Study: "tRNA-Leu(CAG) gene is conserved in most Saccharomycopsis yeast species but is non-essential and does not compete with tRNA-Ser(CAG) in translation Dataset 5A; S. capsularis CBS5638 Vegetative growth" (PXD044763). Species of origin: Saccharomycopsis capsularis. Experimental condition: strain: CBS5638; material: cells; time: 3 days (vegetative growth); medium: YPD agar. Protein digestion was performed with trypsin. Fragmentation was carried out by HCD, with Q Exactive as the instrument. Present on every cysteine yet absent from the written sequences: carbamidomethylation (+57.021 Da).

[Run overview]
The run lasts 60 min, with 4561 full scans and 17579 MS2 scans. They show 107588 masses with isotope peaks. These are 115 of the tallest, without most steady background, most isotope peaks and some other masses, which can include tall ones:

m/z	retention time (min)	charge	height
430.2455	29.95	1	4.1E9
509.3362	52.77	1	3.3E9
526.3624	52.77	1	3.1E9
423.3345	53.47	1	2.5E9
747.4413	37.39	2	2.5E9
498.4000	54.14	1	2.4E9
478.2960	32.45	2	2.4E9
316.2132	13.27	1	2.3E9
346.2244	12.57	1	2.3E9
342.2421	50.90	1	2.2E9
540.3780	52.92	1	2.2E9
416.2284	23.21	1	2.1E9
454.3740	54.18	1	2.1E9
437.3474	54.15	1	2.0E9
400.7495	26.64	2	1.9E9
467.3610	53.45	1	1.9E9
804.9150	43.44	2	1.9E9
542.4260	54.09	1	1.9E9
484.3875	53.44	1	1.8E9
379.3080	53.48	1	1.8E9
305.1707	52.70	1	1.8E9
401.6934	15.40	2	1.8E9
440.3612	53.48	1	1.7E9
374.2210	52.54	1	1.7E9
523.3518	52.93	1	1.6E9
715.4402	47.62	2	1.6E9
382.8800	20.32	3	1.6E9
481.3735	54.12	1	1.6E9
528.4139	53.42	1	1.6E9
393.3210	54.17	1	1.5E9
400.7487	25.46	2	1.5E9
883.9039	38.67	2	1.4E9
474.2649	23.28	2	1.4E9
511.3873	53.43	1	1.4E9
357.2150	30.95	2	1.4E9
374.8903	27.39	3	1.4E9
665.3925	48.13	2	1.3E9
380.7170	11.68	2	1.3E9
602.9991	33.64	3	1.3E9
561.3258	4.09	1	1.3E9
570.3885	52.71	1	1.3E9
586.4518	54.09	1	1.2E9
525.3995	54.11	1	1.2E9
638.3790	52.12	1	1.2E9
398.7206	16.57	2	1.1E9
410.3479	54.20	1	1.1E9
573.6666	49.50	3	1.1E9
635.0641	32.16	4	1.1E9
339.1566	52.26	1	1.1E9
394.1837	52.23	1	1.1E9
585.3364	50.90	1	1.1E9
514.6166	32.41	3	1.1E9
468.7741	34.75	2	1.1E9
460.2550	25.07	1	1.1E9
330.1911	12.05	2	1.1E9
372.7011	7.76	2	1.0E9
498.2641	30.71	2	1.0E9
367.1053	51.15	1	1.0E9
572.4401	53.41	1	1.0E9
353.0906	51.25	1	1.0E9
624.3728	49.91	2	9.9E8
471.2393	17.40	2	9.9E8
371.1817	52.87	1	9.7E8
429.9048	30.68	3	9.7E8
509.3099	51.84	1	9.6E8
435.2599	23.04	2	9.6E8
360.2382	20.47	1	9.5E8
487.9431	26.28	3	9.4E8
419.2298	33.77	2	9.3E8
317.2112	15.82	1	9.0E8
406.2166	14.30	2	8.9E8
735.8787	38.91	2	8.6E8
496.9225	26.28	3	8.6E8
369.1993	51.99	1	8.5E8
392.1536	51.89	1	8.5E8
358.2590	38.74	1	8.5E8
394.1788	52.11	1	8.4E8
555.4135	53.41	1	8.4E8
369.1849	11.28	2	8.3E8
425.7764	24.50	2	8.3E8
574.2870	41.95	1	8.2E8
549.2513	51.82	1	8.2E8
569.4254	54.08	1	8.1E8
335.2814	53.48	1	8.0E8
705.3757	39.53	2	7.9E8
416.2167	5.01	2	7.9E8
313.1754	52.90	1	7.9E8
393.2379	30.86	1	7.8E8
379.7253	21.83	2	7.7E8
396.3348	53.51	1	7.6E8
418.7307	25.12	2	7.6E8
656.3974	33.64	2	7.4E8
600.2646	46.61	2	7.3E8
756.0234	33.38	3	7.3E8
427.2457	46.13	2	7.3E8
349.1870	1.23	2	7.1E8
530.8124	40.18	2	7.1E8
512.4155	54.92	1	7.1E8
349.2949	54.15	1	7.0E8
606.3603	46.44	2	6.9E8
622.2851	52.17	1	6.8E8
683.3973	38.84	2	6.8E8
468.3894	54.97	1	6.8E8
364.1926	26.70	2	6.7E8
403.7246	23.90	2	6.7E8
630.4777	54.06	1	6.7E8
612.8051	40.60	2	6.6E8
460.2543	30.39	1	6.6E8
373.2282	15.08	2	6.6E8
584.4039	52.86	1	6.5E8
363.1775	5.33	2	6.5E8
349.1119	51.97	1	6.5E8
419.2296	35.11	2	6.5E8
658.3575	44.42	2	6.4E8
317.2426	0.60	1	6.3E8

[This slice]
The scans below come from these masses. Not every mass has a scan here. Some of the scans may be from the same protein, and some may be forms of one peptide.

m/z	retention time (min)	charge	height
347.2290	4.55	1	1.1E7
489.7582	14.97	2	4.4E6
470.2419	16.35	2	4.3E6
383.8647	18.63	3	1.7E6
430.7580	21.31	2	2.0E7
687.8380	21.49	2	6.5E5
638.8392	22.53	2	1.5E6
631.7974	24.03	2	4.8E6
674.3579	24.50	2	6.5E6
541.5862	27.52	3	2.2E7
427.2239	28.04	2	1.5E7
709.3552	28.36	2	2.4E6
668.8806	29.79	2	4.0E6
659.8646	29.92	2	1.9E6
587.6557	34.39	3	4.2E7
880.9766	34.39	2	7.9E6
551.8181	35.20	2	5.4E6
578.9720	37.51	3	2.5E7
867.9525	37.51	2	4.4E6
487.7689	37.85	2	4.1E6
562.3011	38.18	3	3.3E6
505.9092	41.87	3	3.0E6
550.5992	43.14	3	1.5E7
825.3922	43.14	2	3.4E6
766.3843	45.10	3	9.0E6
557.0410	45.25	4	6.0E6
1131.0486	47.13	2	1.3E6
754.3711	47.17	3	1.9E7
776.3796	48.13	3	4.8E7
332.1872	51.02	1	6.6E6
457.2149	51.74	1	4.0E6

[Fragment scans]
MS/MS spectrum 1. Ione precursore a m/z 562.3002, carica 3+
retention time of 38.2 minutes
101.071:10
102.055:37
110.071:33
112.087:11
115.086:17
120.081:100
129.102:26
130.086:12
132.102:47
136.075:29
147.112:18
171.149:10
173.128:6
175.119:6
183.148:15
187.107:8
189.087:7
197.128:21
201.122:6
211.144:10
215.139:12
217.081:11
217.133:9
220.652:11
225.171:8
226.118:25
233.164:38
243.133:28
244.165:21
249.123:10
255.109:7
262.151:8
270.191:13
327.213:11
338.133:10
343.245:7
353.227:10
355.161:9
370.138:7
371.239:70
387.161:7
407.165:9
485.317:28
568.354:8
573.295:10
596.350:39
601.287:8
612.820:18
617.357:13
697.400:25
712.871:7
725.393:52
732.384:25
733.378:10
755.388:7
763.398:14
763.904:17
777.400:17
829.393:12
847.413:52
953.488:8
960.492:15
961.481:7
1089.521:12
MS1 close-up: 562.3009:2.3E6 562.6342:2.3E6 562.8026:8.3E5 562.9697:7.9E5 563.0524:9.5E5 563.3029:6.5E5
Peaks accounted for: 101.071: Q immonium, 102.055: E immonium, 112.087: R-17 immonium, 132.102: y1, 243.133: y2-18, 270.191: b2, 343.245: a3, 353.227: b3-18, 355.161: PQE internal, 371.239: b3, 387.161: DDR internal, 568.354: a5, 596.350: b5, 612.820: b10^2, 617.357: y5, 697.400: a6, 712.871: b12^2, 725.393: b6, 732.384: y6, 777.400: b13^2, 829.393: y7-18, 847.413: y7, 953.488: b8, 960.492: y8, 1089.521: y9
Ranked matches:
* RLTPQEIDDRLSEL (very high, 99%)
Source protein: Proteasome core particle subunit alpha 2 (DASC09_019060, A0AAV5QIS3, Saccharomycopsis crataegensis)

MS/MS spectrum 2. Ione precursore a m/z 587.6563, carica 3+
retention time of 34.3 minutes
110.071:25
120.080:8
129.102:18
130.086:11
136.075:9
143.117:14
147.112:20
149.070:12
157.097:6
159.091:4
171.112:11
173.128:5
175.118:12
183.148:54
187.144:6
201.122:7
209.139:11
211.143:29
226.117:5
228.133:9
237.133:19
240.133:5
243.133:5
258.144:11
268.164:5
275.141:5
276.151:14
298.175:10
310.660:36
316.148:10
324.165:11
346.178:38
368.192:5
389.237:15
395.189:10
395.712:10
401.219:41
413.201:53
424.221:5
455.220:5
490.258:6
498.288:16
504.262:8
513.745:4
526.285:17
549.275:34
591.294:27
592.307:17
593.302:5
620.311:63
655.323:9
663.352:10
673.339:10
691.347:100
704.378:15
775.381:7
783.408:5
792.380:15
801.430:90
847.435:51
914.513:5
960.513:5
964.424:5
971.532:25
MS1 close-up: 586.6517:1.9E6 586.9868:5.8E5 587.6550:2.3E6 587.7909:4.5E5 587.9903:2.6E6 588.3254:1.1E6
Peaks accounted for: 110.071: H immonium, 129.102: y1-18, 130.086: y1-17, 143.117: AV-28 internal, 147.112: y1, 157.097: VG internal, 171.112: AV internal, 173.128: LS-28 internal, 183.148: LP-28 internal, 201.122: LS internal, 209.139: a2, 211.143: LP internal, 226.117: PAG internal, 228.133: AVG internal, 237.133: b2, 243.133: IE internal, 258.144: y2-18, 268.164: GLP internal, 275.141: b6^2, 276.151: y2, 298.175: PLS internal, 310.660: b7^2, 316.148: LSD internal, 324.165: b3, 346.178: b8^2, 368.192: PAGAA internal, 389.237: y3, 395.712: b9^2, 401.219: y7^2, 413.201: PLSD internal, 424.221: b10^2, 504.262: y4, 526.285: PLSDI internal, 549.275: b6, 591.294: y5, 620.311: b7, 655.323: PLSDIE internal, 663.352: a8, 673.339: b8-18, 691.347: b8, 704.378: y6, 801.430: y7, 847.435: b10, 914.513: y8, 960.513: b11, 971.532: y9
Ranked matches:
* HVSPAGAAVGLPLSDIEK (very high, 99%)
Source protein: Bifunctional phosphoribosylaminoimidazolecarboxamide formyltransferase/IMP cyclohydrolase (DASC09_018750, A0AAV5QJJ6, Saccharomycopsis crataegensis)

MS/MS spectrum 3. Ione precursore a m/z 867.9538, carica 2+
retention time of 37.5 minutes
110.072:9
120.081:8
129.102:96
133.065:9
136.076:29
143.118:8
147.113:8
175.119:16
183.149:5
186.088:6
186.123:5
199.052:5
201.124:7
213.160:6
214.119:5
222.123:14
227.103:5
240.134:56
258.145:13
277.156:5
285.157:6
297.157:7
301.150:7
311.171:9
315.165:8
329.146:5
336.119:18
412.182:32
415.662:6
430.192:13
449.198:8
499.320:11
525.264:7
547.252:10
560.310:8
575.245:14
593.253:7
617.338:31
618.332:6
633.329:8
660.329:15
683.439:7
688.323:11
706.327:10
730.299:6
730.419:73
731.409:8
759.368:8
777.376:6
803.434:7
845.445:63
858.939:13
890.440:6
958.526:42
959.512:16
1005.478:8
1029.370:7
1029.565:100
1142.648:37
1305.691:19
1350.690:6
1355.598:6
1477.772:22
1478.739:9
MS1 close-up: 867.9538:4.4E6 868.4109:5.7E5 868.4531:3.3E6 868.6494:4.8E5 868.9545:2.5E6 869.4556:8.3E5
Peaks accounted for: 136.076: Y immonium, 175.119: y1, 186.123: KG internal, 240.134: b2-18, 258.145: b2, 277.156: YL internal, 297.157: b3-18, 301.150: KGD internal, 315.165: b3, 336.119: GDY internal, 412.182: b4-18, 430.192: b4, 560.310: y5, 575.245: b5-18, 593.253: b5, 617.338: y6, 688.323: b6-18, 706.327: b6, 730.419: y7, 759.368: b7-18, 777.376: b7, 803.434: y15^2, 845.445: y8, 858.939: prec-18^2, 958.526: y9, 1005.478: b9, 1029.565: y10, 1142.648: y11, 1305.691: y12, 1477.772: y14
Ranked matches:
* EKGDYLAIDLGGTNLR (very high, 99%)
Source protein: Phosphotransferase (DASC09_051840, A0AAV5QTM5, Saccharomycopsis crataegensis)

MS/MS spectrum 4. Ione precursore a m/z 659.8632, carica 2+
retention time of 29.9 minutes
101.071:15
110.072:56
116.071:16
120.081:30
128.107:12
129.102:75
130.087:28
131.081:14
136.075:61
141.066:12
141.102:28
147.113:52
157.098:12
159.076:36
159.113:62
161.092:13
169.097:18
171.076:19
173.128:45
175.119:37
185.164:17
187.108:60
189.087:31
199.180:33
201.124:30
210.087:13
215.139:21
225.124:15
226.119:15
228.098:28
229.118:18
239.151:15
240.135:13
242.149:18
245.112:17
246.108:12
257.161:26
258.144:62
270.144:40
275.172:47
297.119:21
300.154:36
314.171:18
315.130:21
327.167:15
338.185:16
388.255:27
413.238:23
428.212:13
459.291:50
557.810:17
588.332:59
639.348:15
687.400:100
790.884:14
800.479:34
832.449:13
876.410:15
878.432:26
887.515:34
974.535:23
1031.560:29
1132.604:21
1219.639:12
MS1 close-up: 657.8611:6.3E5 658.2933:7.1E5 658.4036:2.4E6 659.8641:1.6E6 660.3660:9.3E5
Peaks accounted for: 101.071: Q immonium, 129.102: y1-18, 130.087: y1-17, 147.113: y1, 159.113: a2, 169.097: b2-18, 187.108: b2, 228.098: STG-18 internal, 246.108: STG internal, 257.161: y2-18, 258.144: y2-17, 270.144: b3-18, 275.172: y2, 327.167: b4-18, 388.255: y3, 459.291: y4, 557.810: y11-18^2, 887.515: y8, 974.535: y9, 1031.560: y10, 1132.604: y11, 1219.639: y12
Ranked matches:
* VSTGSAITE[+14.0157]AIQK (low, 45%)
* something else (low, 55%)
Source protein: GTPase-activating protein (DASC09_046620, A0AAV5QRY0, Saccharomycopsis crataegensis), if the peptide is right

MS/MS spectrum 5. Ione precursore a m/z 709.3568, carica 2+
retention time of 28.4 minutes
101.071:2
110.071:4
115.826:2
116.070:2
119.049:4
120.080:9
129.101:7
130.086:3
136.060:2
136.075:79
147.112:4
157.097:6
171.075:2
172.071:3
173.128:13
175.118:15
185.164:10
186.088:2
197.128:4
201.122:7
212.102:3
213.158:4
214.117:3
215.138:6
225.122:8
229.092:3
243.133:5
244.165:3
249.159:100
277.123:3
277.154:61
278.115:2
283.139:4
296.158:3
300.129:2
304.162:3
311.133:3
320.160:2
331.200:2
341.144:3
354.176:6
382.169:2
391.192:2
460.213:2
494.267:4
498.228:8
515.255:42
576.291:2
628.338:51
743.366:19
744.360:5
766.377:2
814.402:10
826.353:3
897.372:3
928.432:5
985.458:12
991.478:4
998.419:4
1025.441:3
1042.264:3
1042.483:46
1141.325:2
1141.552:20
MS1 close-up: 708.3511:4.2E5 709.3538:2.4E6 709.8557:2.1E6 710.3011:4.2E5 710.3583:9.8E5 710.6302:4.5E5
Peaks accounted for: 129.101: VG-28 internal, 136.075: Y immonium, 157.097: VG internal, 172.071: GN internal, 175.118: y1, 185.164: LV-28 internal, 186.088: NA internal, 212.102: PN internal, 213.158: LV internal, 214.117: VGG internal, 229.092: GGN internal, 249.159: a2, 277.154: b2, 300.129: GGNA internal, 304.162: y2, 341.144: PNE internal, 498.228: y4-17, 515.255: y4, 628.338: y5, 743.366: y6, 814.402: y7, 985.458: y9, 1042.483: y10, 1141.552: y11
Ranked matches:
* YLVGGNADLPNER (very high, 99%)
Source protein: Threonine dehydratase (DASC09_047080, A0AAV5QR43, Saccharomycopsis crataegensis)

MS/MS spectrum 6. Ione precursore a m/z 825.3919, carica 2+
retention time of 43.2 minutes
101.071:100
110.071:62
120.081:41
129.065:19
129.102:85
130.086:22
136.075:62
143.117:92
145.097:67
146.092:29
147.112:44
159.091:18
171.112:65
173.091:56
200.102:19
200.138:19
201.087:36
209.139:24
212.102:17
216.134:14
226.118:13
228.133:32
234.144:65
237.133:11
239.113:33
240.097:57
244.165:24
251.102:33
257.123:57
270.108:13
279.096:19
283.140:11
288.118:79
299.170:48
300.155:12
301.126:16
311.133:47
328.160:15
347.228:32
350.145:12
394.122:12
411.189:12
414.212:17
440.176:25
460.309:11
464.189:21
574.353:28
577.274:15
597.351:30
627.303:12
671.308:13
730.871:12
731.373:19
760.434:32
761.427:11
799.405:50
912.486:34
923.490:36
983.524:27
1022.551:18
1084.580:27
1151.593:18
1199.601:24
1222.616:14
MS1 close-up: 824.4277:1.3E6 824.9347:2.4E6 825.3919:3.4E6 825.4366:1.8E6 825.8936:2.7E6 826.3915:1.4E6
Peaks accounted for: 120.081: F immonium, 129.102: y1-18, 130.086: y1-17, 136.075: Y immonium, 145.097: a2, 147.112: y1, 173.091: b2, 270.108: b3-18, 288.118: b3, 394.122: DYD internal, 597.351: y4, 799.405: y6, 912.486: y7, 983.524: y8, 1084.580: y9, 1199.601: y10
Ranked matches:
* TADYDTAISDFFRK (very high, 99%)
Source protein: Bifunctional phosphoribosylaminoimidazolecarboxamide formyltransferase/IMP cyclohydrolase (DASC09_018750, A0AAV5QJJ6, Saccharomycopsis crataegensis)

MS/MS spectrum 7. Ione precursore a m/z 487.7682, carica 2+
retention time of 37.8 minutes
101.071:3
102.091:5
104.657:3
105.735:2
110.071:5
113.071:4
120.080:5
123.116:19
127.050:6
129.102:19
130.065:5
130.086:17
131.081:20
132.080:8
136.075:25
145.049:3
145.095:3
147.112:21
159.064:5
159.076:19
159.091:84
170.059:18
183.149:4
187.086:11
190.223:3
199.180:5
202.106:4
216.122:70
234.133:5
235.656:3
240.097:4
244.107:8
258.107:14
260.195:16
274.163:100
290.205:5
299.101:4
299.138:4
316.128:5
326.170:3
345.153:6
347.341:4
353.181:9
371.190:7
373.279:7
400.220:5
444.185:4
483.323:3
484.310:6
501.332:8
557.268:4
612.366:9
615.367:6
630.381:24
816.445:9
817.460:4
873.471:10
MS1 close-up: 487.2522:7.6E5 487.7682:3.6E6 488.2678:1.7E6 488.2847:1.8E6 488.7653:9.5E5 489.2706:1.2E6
Peaks accounted for: 101.071: Q immonium, 129.102: y1-18, 130.086: y1-17, 131.081: a2, 147.112: y1, 159.076: b2, 159.091: W immonium, 260.195: y2, 345.153: b3, 353.181: EQL-18 internal, 371.190: EQL internal, 373.279: y3, 400.220: y6-17^2, 444.185: WEQ internal, 483.323: y4-18, 484.310: y4-17, 501.332: y4, 557.268: WEQL internal, 612.366: y5-18, 630.381: y5, 816.445: y6, 873.471: y7
Ranked matches:
* TGWEQLLK (very high, 99%)
Source protein: Exomer complex subunit (DASC09_040470, A0AAV5QQ30, Saccharomycopsis crataegensis)

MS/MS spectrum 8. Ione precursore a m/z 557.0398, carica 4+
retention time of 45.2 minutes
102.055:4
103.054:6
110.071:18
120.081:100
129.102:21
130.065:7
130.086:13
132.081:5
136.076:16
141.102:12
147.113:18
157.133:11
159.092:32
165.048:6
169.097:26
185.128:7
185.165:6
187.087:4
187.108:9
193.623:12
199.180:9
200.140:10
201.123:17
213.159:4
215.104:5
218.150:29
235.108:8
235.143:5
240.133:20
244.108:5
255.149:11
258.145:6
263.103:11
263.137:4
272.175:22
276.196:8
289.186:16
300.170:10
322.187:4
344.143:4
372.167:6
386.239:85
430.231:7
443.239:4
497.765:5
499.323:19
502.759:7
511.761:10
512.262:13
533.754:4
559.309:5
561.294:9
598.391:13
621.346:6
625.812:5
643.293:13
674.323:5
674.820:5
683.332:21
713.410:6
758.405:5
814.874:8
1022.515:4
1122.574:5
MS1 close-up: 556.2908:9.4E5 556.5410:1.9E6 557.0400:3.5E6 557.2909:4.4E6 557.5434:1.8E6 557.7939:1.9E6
Peaks accounted for: 110.071: H immonium, 129.102: y1-18, 130.086: y1-17, 136.076: Y immonium, 147.113: y1, 159.092: W immonium, 193.623: y4^2, 199.180: a2, 200.140: y2-18, 201.123: y2-17, 218.150: y2, 240.133: PAA internal, 289.186: y3, 386.239: y4, 499.323: y5, 561.294: y10^2
Ranked matches:
* LIRSGYYHNWIIDGLPAAK plus a potassium ion in place of a proton (+37.956 Da), site not determined (low, 40%)
* something else (low, 60%)
Source protein: Transmembrane 9 superfamily member (DASC09_058080, A0AAV5QUQ5, Saccharomycopsis crataegensis), if the peptide is right

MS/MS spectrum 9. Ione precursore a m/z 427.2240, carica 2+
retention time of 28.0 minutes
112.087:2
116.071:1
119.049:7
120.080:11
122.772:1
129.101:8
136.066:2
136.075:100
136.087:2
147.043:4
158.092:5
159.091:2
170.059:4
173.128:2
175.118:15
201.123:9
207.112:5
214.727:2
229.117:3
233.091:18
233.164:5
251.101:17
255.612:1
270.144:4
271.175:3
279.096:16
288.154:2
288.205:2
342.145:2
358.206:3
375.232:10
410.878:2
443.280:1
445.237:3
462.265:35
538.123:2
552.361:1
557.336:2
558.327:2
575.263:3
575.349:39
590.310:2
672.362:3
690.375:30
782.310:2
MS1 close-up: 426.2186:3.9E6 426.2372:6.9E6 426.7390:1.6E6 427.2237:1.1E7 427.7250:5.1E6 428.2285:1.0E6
Peaks accounted for: 112.087: R-17 immonium, 136.075: Y immonium, 158.092: y1-17, 173.128: IS-28 internal, 175.118: y1, 201.123: IS internal, 229.117: DI internal, 251.101: a2, 270.144: ISS-18 internal, 271.175: y2-17, 279.096: b2, 288.154: ISS internal, 288.205: y2, 358.206: y3-17, 375.232: y3, 445.237: y4-17, 462.265: y4, 557.336: y5-18, 558.327: y5-17, 575.349: y5, 672.362: y6-18, 690.375: y6
Ranked matches:
* YDISSLR (very high, 99%)
Source protein: Acetyl-coenzyme A synthetase (DASC09_024030, A0AAV5QJX0, Saccharomycopsis crataegensis)

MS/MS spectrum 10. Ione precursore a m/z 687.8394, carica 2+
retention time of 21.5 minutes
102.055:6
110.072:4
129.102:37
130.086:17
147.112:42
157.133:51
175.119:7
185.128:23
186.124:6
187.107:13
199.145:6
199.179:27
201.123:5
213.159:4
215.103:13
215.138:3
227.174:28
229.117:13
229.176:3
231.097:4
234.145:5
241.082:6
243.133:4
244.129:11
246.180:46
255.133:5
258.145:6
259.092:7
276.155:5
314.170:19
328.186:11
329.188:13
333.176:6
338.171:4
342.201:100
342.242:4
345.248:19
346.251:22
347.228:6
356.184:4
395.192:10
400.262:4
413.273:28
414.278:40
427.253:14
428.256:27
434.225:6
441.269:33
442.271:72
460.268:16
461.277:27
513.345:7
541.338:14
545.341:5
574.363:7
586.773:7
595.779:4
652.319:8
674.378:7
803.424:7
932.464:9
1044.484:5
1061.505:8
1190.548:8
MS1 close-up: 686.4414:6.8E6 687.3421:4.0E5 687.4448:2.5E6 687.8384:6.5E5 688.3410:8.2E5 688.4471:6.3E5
Peaks accounted for: 102.055: E immonium, 129.102: y1-18, 130.086: y1-17, 147.112: y1, 157.133: a2, 185.128: b2, 258.145: y2-18, 276.155: y2, 314.170: b3, 545.341: y4, 586.773: y9-18^2, 595.779: y9^2, 652.319: y10^2, 674.378: y5, 803.424: y6, 932.464: y7, 1044.484: y8-17, 1061.505: y8, 1190.548: y9
Ranked matches:
* ALEEEEERLEK (very high, 99%)
Source protein: Nucleolar GTP-binding protein 1 (DASC09_033460, A0AAV5QN12, Saccharomycopsis crataegensis)

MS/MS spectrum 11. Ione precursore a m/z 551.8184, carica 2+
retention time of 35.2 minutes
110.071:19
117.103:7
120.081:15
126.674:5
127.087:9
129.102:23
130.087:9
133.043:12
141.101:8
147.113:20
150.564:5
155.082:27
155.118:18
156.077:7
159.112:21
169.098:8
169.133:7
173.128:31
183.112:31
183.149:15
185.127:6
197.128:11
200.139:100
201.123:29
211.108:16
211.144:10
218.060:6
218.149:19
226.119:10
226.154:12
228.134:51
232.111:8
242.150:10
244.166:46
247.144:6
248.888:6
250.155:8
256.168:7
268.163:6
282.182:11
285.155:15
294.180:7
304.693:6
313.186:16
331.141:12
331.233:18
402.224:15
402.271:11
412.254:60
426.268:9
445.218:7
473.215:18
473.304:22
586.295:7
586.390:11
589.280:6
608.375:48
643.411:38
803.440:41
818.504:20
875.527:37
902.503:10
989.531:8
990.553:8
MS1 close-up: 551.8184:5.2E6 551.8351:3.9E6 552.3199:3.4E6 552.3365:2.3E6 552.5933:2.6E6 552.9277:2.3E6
Peaks accounted for: 129.102: y1-18, 130.087: y1-17, 133.043: C(cam) immonium, 147.113: y1, 173.128: a2, 183.112: b2-18, 200.139: y2-18, 201.123: b2, 218.149: y2, 242.150: GIA internal, 282.182: b3-18, 313.186: GIAA internal, 331.141: CGI internal, 331.233: y3, 402.224: y8^2, 402.271: y4, 473.304: y5, 586.390: y6, 643.411: y7, 803.440: y8, 902.503: y9, 989.531: y10
Ranked matches:
* LSVCGIAALAK (very high, 99%)
Source protein: Phosphotransferase (DASC09_051840, A0AAV5QTM5, Saccharomycopsis crataegensis)

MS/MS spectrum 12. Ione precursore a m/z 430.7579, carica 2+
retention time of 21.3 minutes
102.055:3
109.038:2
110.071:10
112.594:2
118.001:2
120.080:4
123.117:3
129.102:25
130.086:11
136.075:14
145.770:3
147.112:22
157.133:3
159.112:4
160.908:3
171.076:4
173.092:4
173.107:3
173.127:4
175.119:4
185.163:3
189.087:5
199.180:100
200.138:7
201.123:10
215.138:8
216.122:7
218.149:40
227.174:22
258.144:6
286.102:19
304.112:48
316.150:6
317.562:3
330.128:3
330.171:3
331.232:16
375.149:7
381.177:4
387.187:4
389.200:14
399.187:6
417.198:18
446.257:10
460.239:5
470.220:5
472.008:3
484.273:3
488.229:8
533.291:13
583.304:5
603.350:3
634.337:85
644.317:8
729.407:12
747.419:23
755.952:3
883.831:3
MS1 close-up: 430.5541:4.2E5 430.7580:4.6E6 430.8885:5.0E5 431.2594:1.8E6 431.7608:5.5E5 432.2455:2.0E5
Peaks accounted for: 129.102: y1-18, 130.086: y1-17, 147.112: y1, 171.076: TS-18 internal, 189.087: TS internal, 199.180: a2, 200.138: y2-18, 201.123: y2-17, 215.138: LT internal, 218.149: y2, 227.174: b2, 258.144: y5-18^2, 286.102: TSD-18 internal, 304.112: TSD internal, 316.150: SDI internal, 331.232: y3, 387.187: SDIA internal, 417.198: LTSD internal, 446.257: y4, 533.291: y5, 634.337: y6, 729.407: y7-18, 747.419: y7
Ranked matches:
* ILTSDIAK (very high, 99%)
Source protein: Proteasome core particle subunit alpha 2 (DASC09_019060, A0AAV5QIS3, Saccharomycopsis crataegensis)

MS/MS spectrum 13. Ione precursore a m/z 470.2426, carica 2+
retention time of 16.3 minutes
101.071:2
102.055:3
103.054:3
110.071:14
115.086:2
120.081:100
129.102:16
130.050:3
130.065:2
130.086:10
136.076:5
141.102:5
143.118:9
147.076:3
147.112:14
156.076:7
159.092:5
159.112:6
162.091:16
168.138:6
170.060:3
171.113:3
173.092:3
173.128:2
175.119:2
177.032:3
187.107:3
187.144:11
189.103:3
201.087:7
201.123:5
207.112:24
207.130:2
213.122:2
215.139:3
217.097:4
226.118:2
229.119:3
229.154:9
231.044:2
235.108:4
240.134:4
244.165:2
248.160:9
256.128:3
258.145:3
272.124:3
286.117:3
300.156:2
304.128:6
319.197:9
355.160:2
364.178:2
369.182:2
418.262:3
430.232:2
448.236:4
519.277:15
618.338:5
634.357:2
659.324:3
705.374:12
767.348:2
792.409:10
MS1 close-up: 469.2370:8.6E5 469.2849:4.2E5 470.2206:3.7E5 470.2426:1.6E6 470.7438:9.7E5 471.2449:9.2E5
Peaks accounted for: 102.055: E immonium, 120.081: F immonium, 129.102: y1-18, 130.086: y1-17, 143.118: VA-28 internal, 147.112: y1, 159.112: SV-28 internal, 171.113: VA internal, 173.092: AT internal, 187.107: SV internal, 201.087: AE internal, 207.112: a2, 217.097: b2-18, 235.108: b2, 240.134: SVA-18 internal, 248.160: y2, 258.145: SVA internal, 272.124: AEA internal, 300.156: VAE internal, 304.128: b3-18, 319.197: y3, 430.232: y4-18, 448.236: y4, 519.277: y5, 618.338: y6, 705.374: y7, 792.409: y8
Ranked matches:
* FSSVAEATK (very high, 99%)
Source protein: Pumilio homology domain family member 3 (DASC09_037530, A0AAV5QNS8, Saccharomycopsis crataegensis)

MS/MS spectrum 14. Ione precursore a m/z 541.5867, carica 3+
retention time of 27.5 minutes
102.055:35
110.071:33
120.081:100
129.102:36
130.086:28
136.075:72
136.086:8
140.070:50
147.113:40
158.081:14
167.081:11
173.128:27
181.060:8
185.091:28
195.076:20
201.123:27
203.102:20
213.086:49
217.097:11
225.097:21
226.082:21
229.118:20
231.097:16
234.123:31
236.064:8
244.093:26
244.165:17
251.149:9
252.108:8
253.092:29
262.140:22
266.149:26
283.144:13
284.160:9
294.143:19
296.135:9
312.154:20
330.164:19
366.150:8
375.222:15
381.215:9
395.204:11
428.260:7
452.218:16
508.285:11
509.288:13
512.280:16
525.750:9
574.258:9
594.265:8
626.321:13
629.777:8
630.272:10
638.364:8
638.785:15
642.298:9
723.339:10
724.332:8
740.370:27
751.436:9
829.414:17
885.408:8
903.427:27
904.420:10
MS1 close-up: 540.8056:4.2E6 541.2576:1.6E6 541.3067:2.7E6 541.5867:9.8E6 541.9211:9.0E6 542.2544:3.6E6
Peaks accounted for: nothing assigned
Ranked matches: unknown

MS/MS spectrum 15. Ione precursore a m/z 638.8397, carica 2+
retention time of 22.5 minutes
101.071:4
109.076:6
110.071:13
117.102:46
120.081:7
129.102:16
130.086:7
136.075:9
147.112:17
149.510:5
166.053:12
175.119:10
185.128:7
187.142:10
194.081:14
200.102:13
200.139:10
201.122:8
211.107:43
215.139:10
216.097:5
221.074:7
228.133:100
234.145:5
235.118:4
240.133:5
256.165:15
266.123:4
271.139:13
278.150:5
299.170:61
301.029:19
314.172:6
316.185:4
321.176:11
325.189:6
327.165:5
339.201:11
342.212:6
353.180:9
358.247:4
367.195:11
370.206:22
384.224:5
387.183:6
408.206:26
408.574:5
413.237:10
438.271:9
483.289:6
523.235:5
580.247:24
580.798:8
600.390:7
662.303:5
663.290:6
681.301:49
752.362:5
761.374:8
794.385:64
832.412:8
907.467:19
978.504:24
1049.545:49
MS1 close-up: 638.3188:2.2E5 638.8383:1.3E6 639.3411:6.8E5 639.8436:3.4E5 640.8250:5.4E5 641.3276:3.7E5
Peaks accounted for: 101.071: Q immonium, 129.102: y1-18, 130.086: y1-17, 147.112: y1, 185.128: AI internal, 187.142: LT-28 internal, 200.102: QA internal, 200.139: a2, 211.107: b2-17, 215.139: LT internal, 228.133: b2, 234.145: y2, 256.165: AAI internal, 271.139: QAA internal, 299.170: b3, 321.176: y3, 342.212: a4, 353.180: b4-17, 370.206: b4, 384.224: QAAI internal, 387.183: LTGD internal, 408.206: y4, 483.289: b5, 523.235: y5, 663.290: y7-18, 681.301: y7, 794.385: y8, 907.467: y9, 978.504: y10, 1049.545: y11
Ranked matches:
* VQAAILTGDSSSK (very high, 99%)
Source protein: Hsp70 family chaperone (DASC09_012550, A0AAV5QHI8, Saccharomycopsis crataegensis)

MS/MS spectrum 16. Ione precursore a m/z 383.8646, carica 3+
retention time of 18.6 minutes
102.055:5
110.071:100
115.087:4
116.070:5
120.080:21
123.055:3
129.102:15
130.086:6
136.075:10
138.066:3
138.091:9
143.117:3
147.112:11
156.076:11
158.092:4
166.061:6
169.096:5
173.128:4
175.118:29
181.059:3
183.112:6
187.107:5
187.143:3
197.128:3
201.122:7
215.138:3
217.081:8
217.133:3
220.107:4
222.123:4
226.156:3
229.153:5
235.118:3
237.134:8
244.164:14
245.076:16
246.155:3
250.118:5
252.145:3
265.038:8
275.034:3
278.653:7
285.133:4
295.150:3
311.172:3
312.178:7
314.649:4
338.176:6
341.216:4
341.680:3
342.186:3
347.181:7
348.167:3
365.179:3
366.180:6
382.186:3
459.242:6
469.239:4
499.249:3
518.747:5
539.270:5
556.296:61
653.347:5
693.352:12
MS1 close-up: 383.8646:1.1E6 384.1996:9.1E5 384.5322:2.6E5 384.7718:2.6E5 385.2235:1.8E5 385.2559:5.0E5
Peaks accounted for: 102.055: E immonium, 110.071: H immonium, 120.080: F immonium, 158.092: y1-17, 175.118: y1, 187.107: a2, 217.081: DE-28 internal, 235.118: HP internal, 245.076: DE internal, 278.653: y4^2, 285.133: FH internal, 295.150: y2-17, 312.178: y2, 347.181: y5^2, 382.186: HPF internal, 459.242: y3, 539.270: y4-17, 556.296: y4, 693.352: y5
Ranked matches:
* VDELHPFHR (very high, 99%)
Source protein: Nucleolar GTP-binding protein 1 (DASC09_033460, A0AAV5QN12, Saccharomycopsis crataegensis)

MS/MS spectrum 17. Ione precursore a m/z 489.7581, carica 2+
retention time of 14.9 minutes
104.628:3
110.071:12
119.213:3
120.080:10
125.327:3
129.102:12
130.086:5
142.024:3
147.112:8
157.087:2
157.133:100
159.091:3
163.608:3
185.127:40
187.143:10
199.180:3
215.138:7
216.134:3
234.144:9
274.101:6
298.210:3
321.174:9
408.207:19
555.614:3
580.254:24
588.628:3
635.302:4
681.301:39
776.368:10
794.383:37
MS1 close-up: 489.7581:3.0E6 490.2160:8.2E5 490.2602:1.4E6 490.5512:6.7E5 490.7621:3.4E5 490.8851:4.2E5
Compared with scan 15, the neutral mass is about 298.16 Da lighter. Shared peaks include scan 15's y1, y2, y3, y4, y7 and y8. Moved by the same mass: that scan's b5 to 185.127 (b2 here).
Peaks accounted for: 129.102: y1-18, 130.086: y1-17, 147.112: y1, 157.133: a2, 185.127: b2, 187.143: LT-28 internal, 215.138: LT internal, 216.134: y2-18, 234.144: y2, 274.101: TGD internal, 298.210: b3, 321.174: y3, 408.207: y4, 580.254: y6, 681.301: y7, 776.368: y8-18, 794.383: y8
Ranked matches:
* AILTGDSSSK (very high, 99%)
Source protein: Hsp70 family chaperone (DASC09_012550, A0AAV5QHI8, Saccharomycopsis crataegensis)

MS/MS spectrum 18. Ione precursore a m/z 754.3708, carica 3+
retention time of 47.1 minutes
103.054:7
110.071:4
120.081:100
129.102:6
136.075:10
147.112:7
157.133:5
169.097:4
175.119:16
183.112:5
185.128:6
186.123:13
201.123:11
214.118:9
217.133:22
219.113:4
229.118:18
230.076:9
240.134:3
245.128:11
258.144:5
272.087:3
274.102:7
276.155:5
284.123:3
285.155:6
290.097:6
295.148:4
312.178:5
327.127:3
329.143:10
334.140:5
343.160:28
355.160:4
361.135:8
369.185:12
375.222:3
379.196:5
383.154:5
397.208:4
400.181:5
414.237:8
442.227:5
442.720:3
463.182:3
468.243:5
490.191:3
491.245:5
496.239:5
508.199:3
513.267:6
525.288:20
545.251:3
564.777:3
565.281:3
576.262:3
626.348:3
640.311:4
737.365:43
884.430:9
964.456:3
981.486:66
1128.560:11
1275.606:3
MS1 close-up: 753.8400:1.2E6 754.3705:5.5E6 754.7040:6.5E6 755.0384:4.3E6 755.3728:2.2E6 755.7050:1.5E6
Peaks accounted for: 110.071: H immonium, 120.081: F immonium, 157.133: AL-28 internal, 175.119: y1, 185.128: AL internal, 186.123: NV-28 internal, 201.123: a2, 214.118: NV internal, 217.133: FP-28 internal, 219.113: AF internal, 229.118: b2, 230.076: N[+0.9840]N internal, 245.128: FP internal, 272.087: SSD-18 internal, 274.102: SDA internal, 285.155: NVA internal, 290.097: SSD internal, 295.148: y2-17, 312.178: y2, 327.127: PDN internal, 329.143: N[+0.9840]NV internal, 334.140: DAF internal, 343.160: b3, 361.135: SSDA internal, 369.185: y6^2, 400.181: N[+0.9840]NVA internal, 442.227: b4, 442.720: y7^2, 491.245: y8^2, 496.239: b5-17, 513.267: b5, 525.288: y4, 564.777: y9^2, 565.281: y9^2 13C, 626.348: b6, 640.311: y5, 737.365: y6, 884.430: y7, 964.456: y8-17, 981.486: y8, 1128.560: y9, 1275.606: y10
Ranked matches:
* LN[+0.9840]NVALSSDAFFPFPDNVHR (high, 95%)
Source protein: Bifunctional phosphoribosylaminoimidazolecarboxamide formyltransferase/IMP cyclohydrolase (DASC09_018750, A0AAV5QJJ6, Saccharomycopsis crataegensis)

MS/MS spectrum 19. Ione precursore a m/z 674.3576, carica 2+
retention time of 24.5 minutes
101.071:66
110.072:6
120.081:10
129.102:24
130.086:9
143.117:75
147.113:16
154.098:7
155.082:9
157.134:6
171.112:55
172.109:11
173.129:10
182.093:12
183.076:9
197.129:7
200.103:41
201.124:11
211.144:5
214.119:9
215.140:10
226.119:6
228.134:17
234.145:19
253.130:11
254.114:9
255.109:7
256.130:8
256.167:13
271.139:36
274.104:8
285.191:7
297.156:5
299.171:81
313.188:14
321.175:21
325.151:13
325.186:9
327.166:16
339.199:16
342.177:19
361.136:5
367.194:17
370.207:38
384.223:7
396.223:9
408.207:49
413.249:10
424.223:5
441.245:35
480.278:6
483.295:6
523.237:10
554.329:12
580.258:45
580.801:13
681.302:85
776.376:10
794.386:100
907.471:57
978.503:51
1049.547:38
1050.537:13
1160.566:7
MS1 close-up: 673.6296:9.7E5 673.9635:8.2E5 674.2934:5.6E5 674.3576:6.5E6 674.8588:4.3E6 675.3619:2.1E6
Against scan 15, this peptide measures about 71.04 Da heavier. Recurring here: that scan's y3, y4, y5, y7, y8, y9, y10 and y11. Shifted by that mass: scan 15's b2 to 299.171 (b3 here), b3 to 370.207 (b4 here), b4 to 441.245 (b5 here), b5 to 554.329 (b6 here).
Peaks accounted for: 101.071: Q immonium, 129.102: y1-18, 130.086: y1-17, 143.117: a2, 147.113: y1, 171.112: b2, 172.109: QA-28 internal, 197.129: LT-18 internal, 200.103: QA internal, 215.140: LT internal, 228.134: VQ internal, 234.145: y2, 256.167: AAI internal, 271.139: QAA internal, 274.104: TGD internal, 299.171: b3, 321.175: y3, 361.136: TGDS internal, 370.207: b4, 384.223: QAAI internal, 408.207: y4, 413.249: a5, 424.223: b5-17, 441.245: b5, 523.237: y5, 554.329: b6, 580.258: y6, 681.302: y7, 776.376: y8-18, 794.386: y8, 907.471: y9, 978.503: y10, 1049.547: y11, 1160.566: y12-17
Ranked matches:
* AVQAAILTGDSSSK (very high, 99%)
Source protein: Hsp70 family chaperone (DASC09_012550, A0AAV5QHI8, Saccharomycopsis crataegensis)

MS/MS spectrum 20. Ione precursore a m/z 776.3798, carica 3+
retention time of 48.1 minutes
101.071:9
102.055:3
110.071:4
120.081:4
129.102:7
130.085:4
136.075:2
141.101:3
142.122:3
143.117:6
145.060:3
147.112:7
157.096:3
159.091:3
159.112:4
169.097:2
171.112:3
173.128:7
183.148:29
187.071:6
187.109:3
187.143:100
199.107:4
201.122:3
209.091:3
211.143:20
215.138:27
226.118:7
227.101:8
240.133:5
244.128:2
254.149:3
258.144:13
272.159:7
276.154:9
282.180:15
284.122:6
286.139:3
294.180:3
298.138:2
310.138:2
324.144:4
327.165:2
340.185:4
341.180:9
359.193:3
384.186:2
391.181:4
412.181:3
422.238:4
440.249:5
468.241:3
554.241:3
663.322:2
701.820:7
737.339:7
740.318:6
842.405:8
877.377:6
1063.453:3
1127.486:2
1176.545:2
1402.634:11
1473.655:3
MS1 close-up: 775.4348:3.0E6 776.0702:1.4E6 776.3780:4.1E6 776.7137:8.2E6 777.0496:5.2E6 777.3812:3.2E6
Peaks accounted for: 102.055: E immonium, 110.071: H immonium, 129.102: y1-18, 130.085: y1-17, 136.075: Y immonium, 141.101: AP-28 internal, 143.117: LG-28 internal, 145.060: GS internal, 147.112: y1, 157.096: VG internal, 159.091: W immonium, 169.097: AP internal, 171.112: LG internal, 183.148: PI-28 internal, 187.071: GE internal, 187.143: a2, 199.107: EP-28 internal, 209.091: EP-18 internal, 211.143: PI internal, 215.138: b2, 226.118: GSV-18 internal, 227.101: EP internal, 244.128: GSV internal, 254.149: b3-18, 258.144: y2-18, 272.159: b3, 276.154: y2, 282.180: PIA internal, 284.122: GEP internal, 286.139: VGE internal, 298.138: APE internal, 324.144: WH internal, 340.185: EPI internal, 341.180: b4-18, 359.193: b4, 391.181: y3, 440.249: b5-18, 554.241: y4, 663.322: PELWH internal, 701.820: y10^2, 737.339: y11^2, 740.318: y5, 842.405: y13^2, 877.377: y6, 1063.453: y7, 1176.545: y8, 1402.634: y10
Ranked matches:
* TLGSVGEPIAPELWHWYDEK (very high, 99%)
Source protein: Acetyl-coenzyme A synthetase (DASC09_024030, A0AAV5QJX0, Saccharomycopsis crataegensis)

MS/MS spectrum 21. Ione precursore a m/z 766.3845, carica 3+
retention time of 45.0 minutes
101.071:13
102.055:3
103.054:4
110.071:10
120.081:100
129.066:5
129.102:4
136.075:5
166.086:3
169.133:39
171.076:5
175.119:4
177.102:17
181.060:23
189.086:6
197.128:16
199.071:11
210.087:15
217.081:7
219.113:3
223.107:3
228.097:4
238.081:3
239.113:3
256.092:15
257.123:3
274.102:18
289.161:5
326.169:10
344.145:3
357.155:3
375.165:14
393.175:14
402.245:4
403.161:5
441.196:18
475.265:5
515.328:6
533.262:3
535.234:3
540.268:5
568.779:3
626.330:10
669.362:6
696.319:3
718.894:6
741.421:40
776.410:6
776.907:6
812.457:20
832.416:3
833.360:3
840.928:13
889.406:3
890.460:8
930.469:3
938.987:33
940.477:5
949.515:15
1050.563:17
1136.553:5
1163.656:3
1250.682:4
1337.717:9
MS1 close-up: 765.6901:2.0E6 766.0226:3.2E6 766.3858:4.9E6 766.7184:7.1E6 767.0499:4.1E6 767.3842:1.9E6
Peaks accounted for: nothing assigned
Ranked matches: not identified

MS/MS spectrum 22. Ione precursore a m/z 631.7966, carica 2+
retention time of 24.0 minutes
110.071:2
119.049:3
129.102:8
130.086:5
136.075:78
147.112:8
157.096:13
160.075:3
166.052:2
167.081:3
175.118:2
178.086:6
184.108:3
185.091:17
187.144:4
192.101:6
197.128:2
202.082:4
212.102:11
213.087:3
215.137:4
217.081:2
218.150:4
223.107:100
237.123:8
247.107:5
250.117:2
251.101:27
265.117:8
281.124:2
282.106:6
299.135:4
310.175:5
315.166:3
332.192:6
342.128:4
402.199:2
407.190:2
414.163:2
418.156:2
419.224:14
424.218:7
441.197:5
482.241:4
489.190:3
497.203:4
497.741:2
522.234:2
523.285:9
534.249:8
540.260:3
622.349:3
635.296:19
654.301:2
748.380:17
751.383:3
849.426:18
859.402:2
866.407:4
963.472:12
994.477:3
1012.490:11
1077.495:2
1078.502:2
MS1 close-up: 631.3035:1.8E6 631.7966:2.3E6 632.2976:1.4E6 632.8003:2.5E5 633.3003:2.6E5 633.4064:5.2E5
Peaks accounted for: 129.102: y1-18, 130.086: y1-17, 136.075: Y immonium, 147.112: y1, 187.144: TL-28 internal, 197.128: TL-18 internal, 202.082: SN internal, 215.137: TL internal, 217.081: TD internal, 218.150: y2, 223.107: a2, 237.123: YT-28 internal, 247.107: YT-18 internal, 251.101: b2, 265.117: YT internal, 315.166: y3-17, 332.192: y3, 402.199: y4-17, 414.163: b3, 418.156: TDSN internal, 419.224: y4, 497.203: b4-18, 497.741: y9-18^2, 534.249: y5, 635.296: y6, 748.380: y7, 849.426: y8, 994.477: y9-18, 1012.490: y9
Ranked matches:
* SYYTLTDSNAK (very high, 99%)
Source protein: New1 protein (DASC09_042930, A0AAV5QQ97, Saccharomycopsis crataegensis)

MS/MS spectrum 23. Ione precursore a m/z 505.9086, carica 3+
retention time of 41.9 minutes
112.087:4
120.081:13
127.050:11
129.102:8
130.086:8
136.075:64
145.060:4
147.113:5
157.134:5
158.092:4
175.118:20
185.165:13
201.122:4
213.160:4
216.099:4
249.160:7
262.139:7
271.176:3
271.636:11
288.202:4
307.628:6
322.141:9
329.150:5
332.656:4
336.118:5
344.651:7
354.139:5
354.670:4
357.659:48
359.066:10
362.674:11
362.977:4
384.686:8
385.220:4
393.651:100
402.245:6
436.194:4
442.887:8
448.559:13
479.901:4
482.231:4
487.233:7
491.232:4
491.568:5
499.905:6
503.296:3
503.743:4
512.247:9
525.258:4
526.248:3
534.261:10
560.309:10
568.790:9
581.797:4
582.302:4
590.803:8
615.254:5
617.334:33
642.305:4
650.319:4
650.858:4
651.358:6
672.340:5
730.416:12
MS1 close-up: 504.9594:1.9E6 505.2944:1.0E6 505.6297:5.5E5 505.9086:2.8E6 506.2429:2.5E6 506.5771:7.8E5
Relative to scan 3, the neutral mass is about 219.19 Da lighter. Recurring here: scan 3's y1, y5, y6 and y7.
Peaks accounted for: 112.087: R-17 immonium, 136.075: Y immonium, 145.060: a2, 158.092: y1-17, 175.118: y1, 216.099: GGT internal, 271.176: y2-17, 288.202: y2, 336.118: b3, 385.220: y3-17, 402.245: y3, 448.559: y12^3, 499.905: prec-18^3, 503.296: y4, 525.258: y10-18^2, 534.261: y10^2, 560.309: y5, 581.797: y11-18^2, 582.302: y11-18^2 13C, 590.803: y11^2, 617.334: y6, 672.340: y12^2, 730.416: y7
Ranked matches:
* GDYLAIDLGGTNLR with a calcium ion in place of two protons (+37.947 Da) (unlocalised) (high, 90%)
Source protein: Phosphotransferase (DASC09_051840, A0AAV5QTM5, Saccharomycopsis crataegensis)

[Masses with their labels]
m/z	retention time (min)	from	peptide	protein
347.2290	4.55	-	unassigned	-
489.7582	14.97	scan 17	AILTGDSSSK	Hsp70 family chaperone (A0AAV5QHI8)
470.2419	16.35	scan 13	FSSVAEATK	Pumilio homology domain family member 3 (A0AAV5QNS8)
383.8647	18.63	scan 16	VDELHPFHR	Nucleolar GTP-binding protein 1 (A0AAV5QN12)
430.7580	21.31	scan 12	ILTSDIAK	Proteasome core particle subunit alpha 2 (A0AAV5QIS3)
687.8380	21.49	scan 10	ALEEEEERLEK	Nucleolar GTP-binding protein 1 (A0AAV5QN12)
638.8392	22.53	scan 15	VQAAILTGDSSSK	Hsp70 family chaperone (A0AAV5QHI8)
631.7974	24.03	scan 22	SYYTLTDSNAK	New1 protein (A0AAV5QQ97)
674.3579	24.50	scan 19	AVQAAILTGDSSSK	Hsp70 family chaperone (A0AAV5QHI8)
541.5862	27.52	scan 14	unassigned	-
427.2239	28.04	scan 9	YDISSLR	Acetyl-coenzyme A synthetase (A0AAV5QJX0)
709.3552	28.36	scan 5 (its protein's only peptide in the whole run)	YLVGGNADLPNER	Threonine dehydratase (A0AAV5QR43) (rests on one peptide)
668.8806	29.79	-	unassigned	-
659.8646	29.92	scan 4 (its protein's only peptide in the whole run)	VSTGSAITE[+14.0157]AIQK (only a guess)	GTPase-activating protein (A0AAV5QRY0), if the peptide is right (rests on one peptide)
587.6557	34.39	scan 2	HVSPAGAAVGLPLSDIEK	Bifunctional phosphoribosylaminoimidazolecarboxamide formyltransferase/IMP cyclohydrolase (A0AAV5QJJ6)
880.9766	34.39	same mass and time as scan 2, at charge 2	HVSPAGAAVGLPLSDIEK	Bifunctional phosphoribosylaminoimidazolecarboxamide formyltransferase/IMP cyclohydrolase (A0AAV5QJJ6)
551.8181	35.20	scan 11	LSVCGIAALAK	Phosphotransferase (A0AAV5QTM5)
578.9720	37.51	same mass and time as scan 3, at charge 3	EKGDYLAIDLGGTNLR	Phosphotransferase (A0AAV5QTM5)
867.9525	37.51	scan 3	EKGDYLAIDLGGTNLR	Phosphotransferase (A0AAV5QTM5)
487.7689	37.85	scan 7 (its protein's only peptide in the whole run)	TGWEQLLK	Exomer complex subunit (A0AAV5QQ30) (rests on one peptide)
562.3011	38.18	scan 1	RLTPQEIDDRLSEL	Proteasome core particle subunit alpha 2 (A0AAV5QIS3)
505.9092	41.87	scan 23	GDYLAIDLGGTNLR with a calcium ion in place of two protons (+37.947 Da) (unlocalised)	Phosphotransferase (A0AAV5QTM5)
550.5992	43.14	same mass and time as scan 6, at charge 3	TADYDTAISDFFRK	Bifunctional phosphoribosylaminoimidazolecarboxamide formyltransferase/IMP cyclohydrolase (A0AAV5QJJ6)
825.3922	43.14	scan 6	TADYDTAISDFFRK	Bifunctional phosphoribosylaminoimidazolecarboxamide formyltransferase/IMP cyclohydrolase (A0AAV5QJJ6)
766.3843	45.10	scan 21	unassigned	-
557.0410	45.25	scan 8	LIRSGYYHNWIIDGLPAAK with a potassium ion in place of a proton (+37.956 Da) (unlocalised) (only a guess)	Transmembrane 9 superfamily member (A0AAV5QUQ5), if the peptide is right
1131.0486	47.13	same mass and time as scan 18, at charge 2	LN[+0.9840]NVALSSDAFFPFPDNVHR	Bifunctional phosphoribosylaminoimidazolecarboxamide formyltransferase/IMP cyclohydrolase (A0AAV5QJJ6)
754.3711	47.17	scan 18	LN[+0.9840]NVALSSDAFFPFPDNVHR	Bifunctional phosphoribosylaminoimidazolecarboxamide formyltransferase/IMP cyclohydrolase (A0AAV5QJJ6)
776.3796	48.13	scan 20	TLGSVGEPIAPELWHWYDEK	Acetyl-coenzyme A synthetase (A0AAV5QJX0)
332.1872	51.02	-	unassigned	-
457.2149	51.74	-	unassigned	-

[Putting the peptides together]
- Scans 1 and 12: 2 peptides of Proteasome core particle subunit alpha 2 (DASC09_019060, A0AAV5QIS3, Saccharomycopsis crataegensis). These scans cover residues 109-116 and 250-263 of its 263 residues.
- Scans 2, 6 and 18: 3 peptides of Bifunctional phosphoribosylaminoimidazolecarboxamide formyltransferase/IMP cyclohydrolase (DASC09_018750, A0AAV5QJJ6, Saccharomycopsis crataegensis). These scans cover residues 179-192, 264-281 and 528-547 of its 589 residues.
- Scans 3, 11 and 23: 3 peptides of Phosphotransferase (DASC09_051840, A0AAV5QTM5, Saccharomycopsis crataegensis). These scans cover residues 78-93 and 394-404 of its 483 residues.
- Scans 9 and 20: 2 peptides of Acetyl-coenzyme A synthetase (DASC09_024030, A0AAV5QJX0, Saccharomycopsis crataegensis). These scans cover residues 389-415 of its 679 residues.
- Scans 10 and 16: 2 peptides of Nucleolar GTP-binding protein 1 (DASC09_033460, A0AAV5QN12, Saccharomycopsis crataegensis). These scans cover residues 71-79 and 455-465 of its 637 residues.
- Scans 15, 17 and 19: 3 peptides of Hsp70 family chaperone (DASC09_012550, A0AAV5QHI8, Saccharomycopsis crataegensis). These scans cover residues 376-389 of its 648 residues.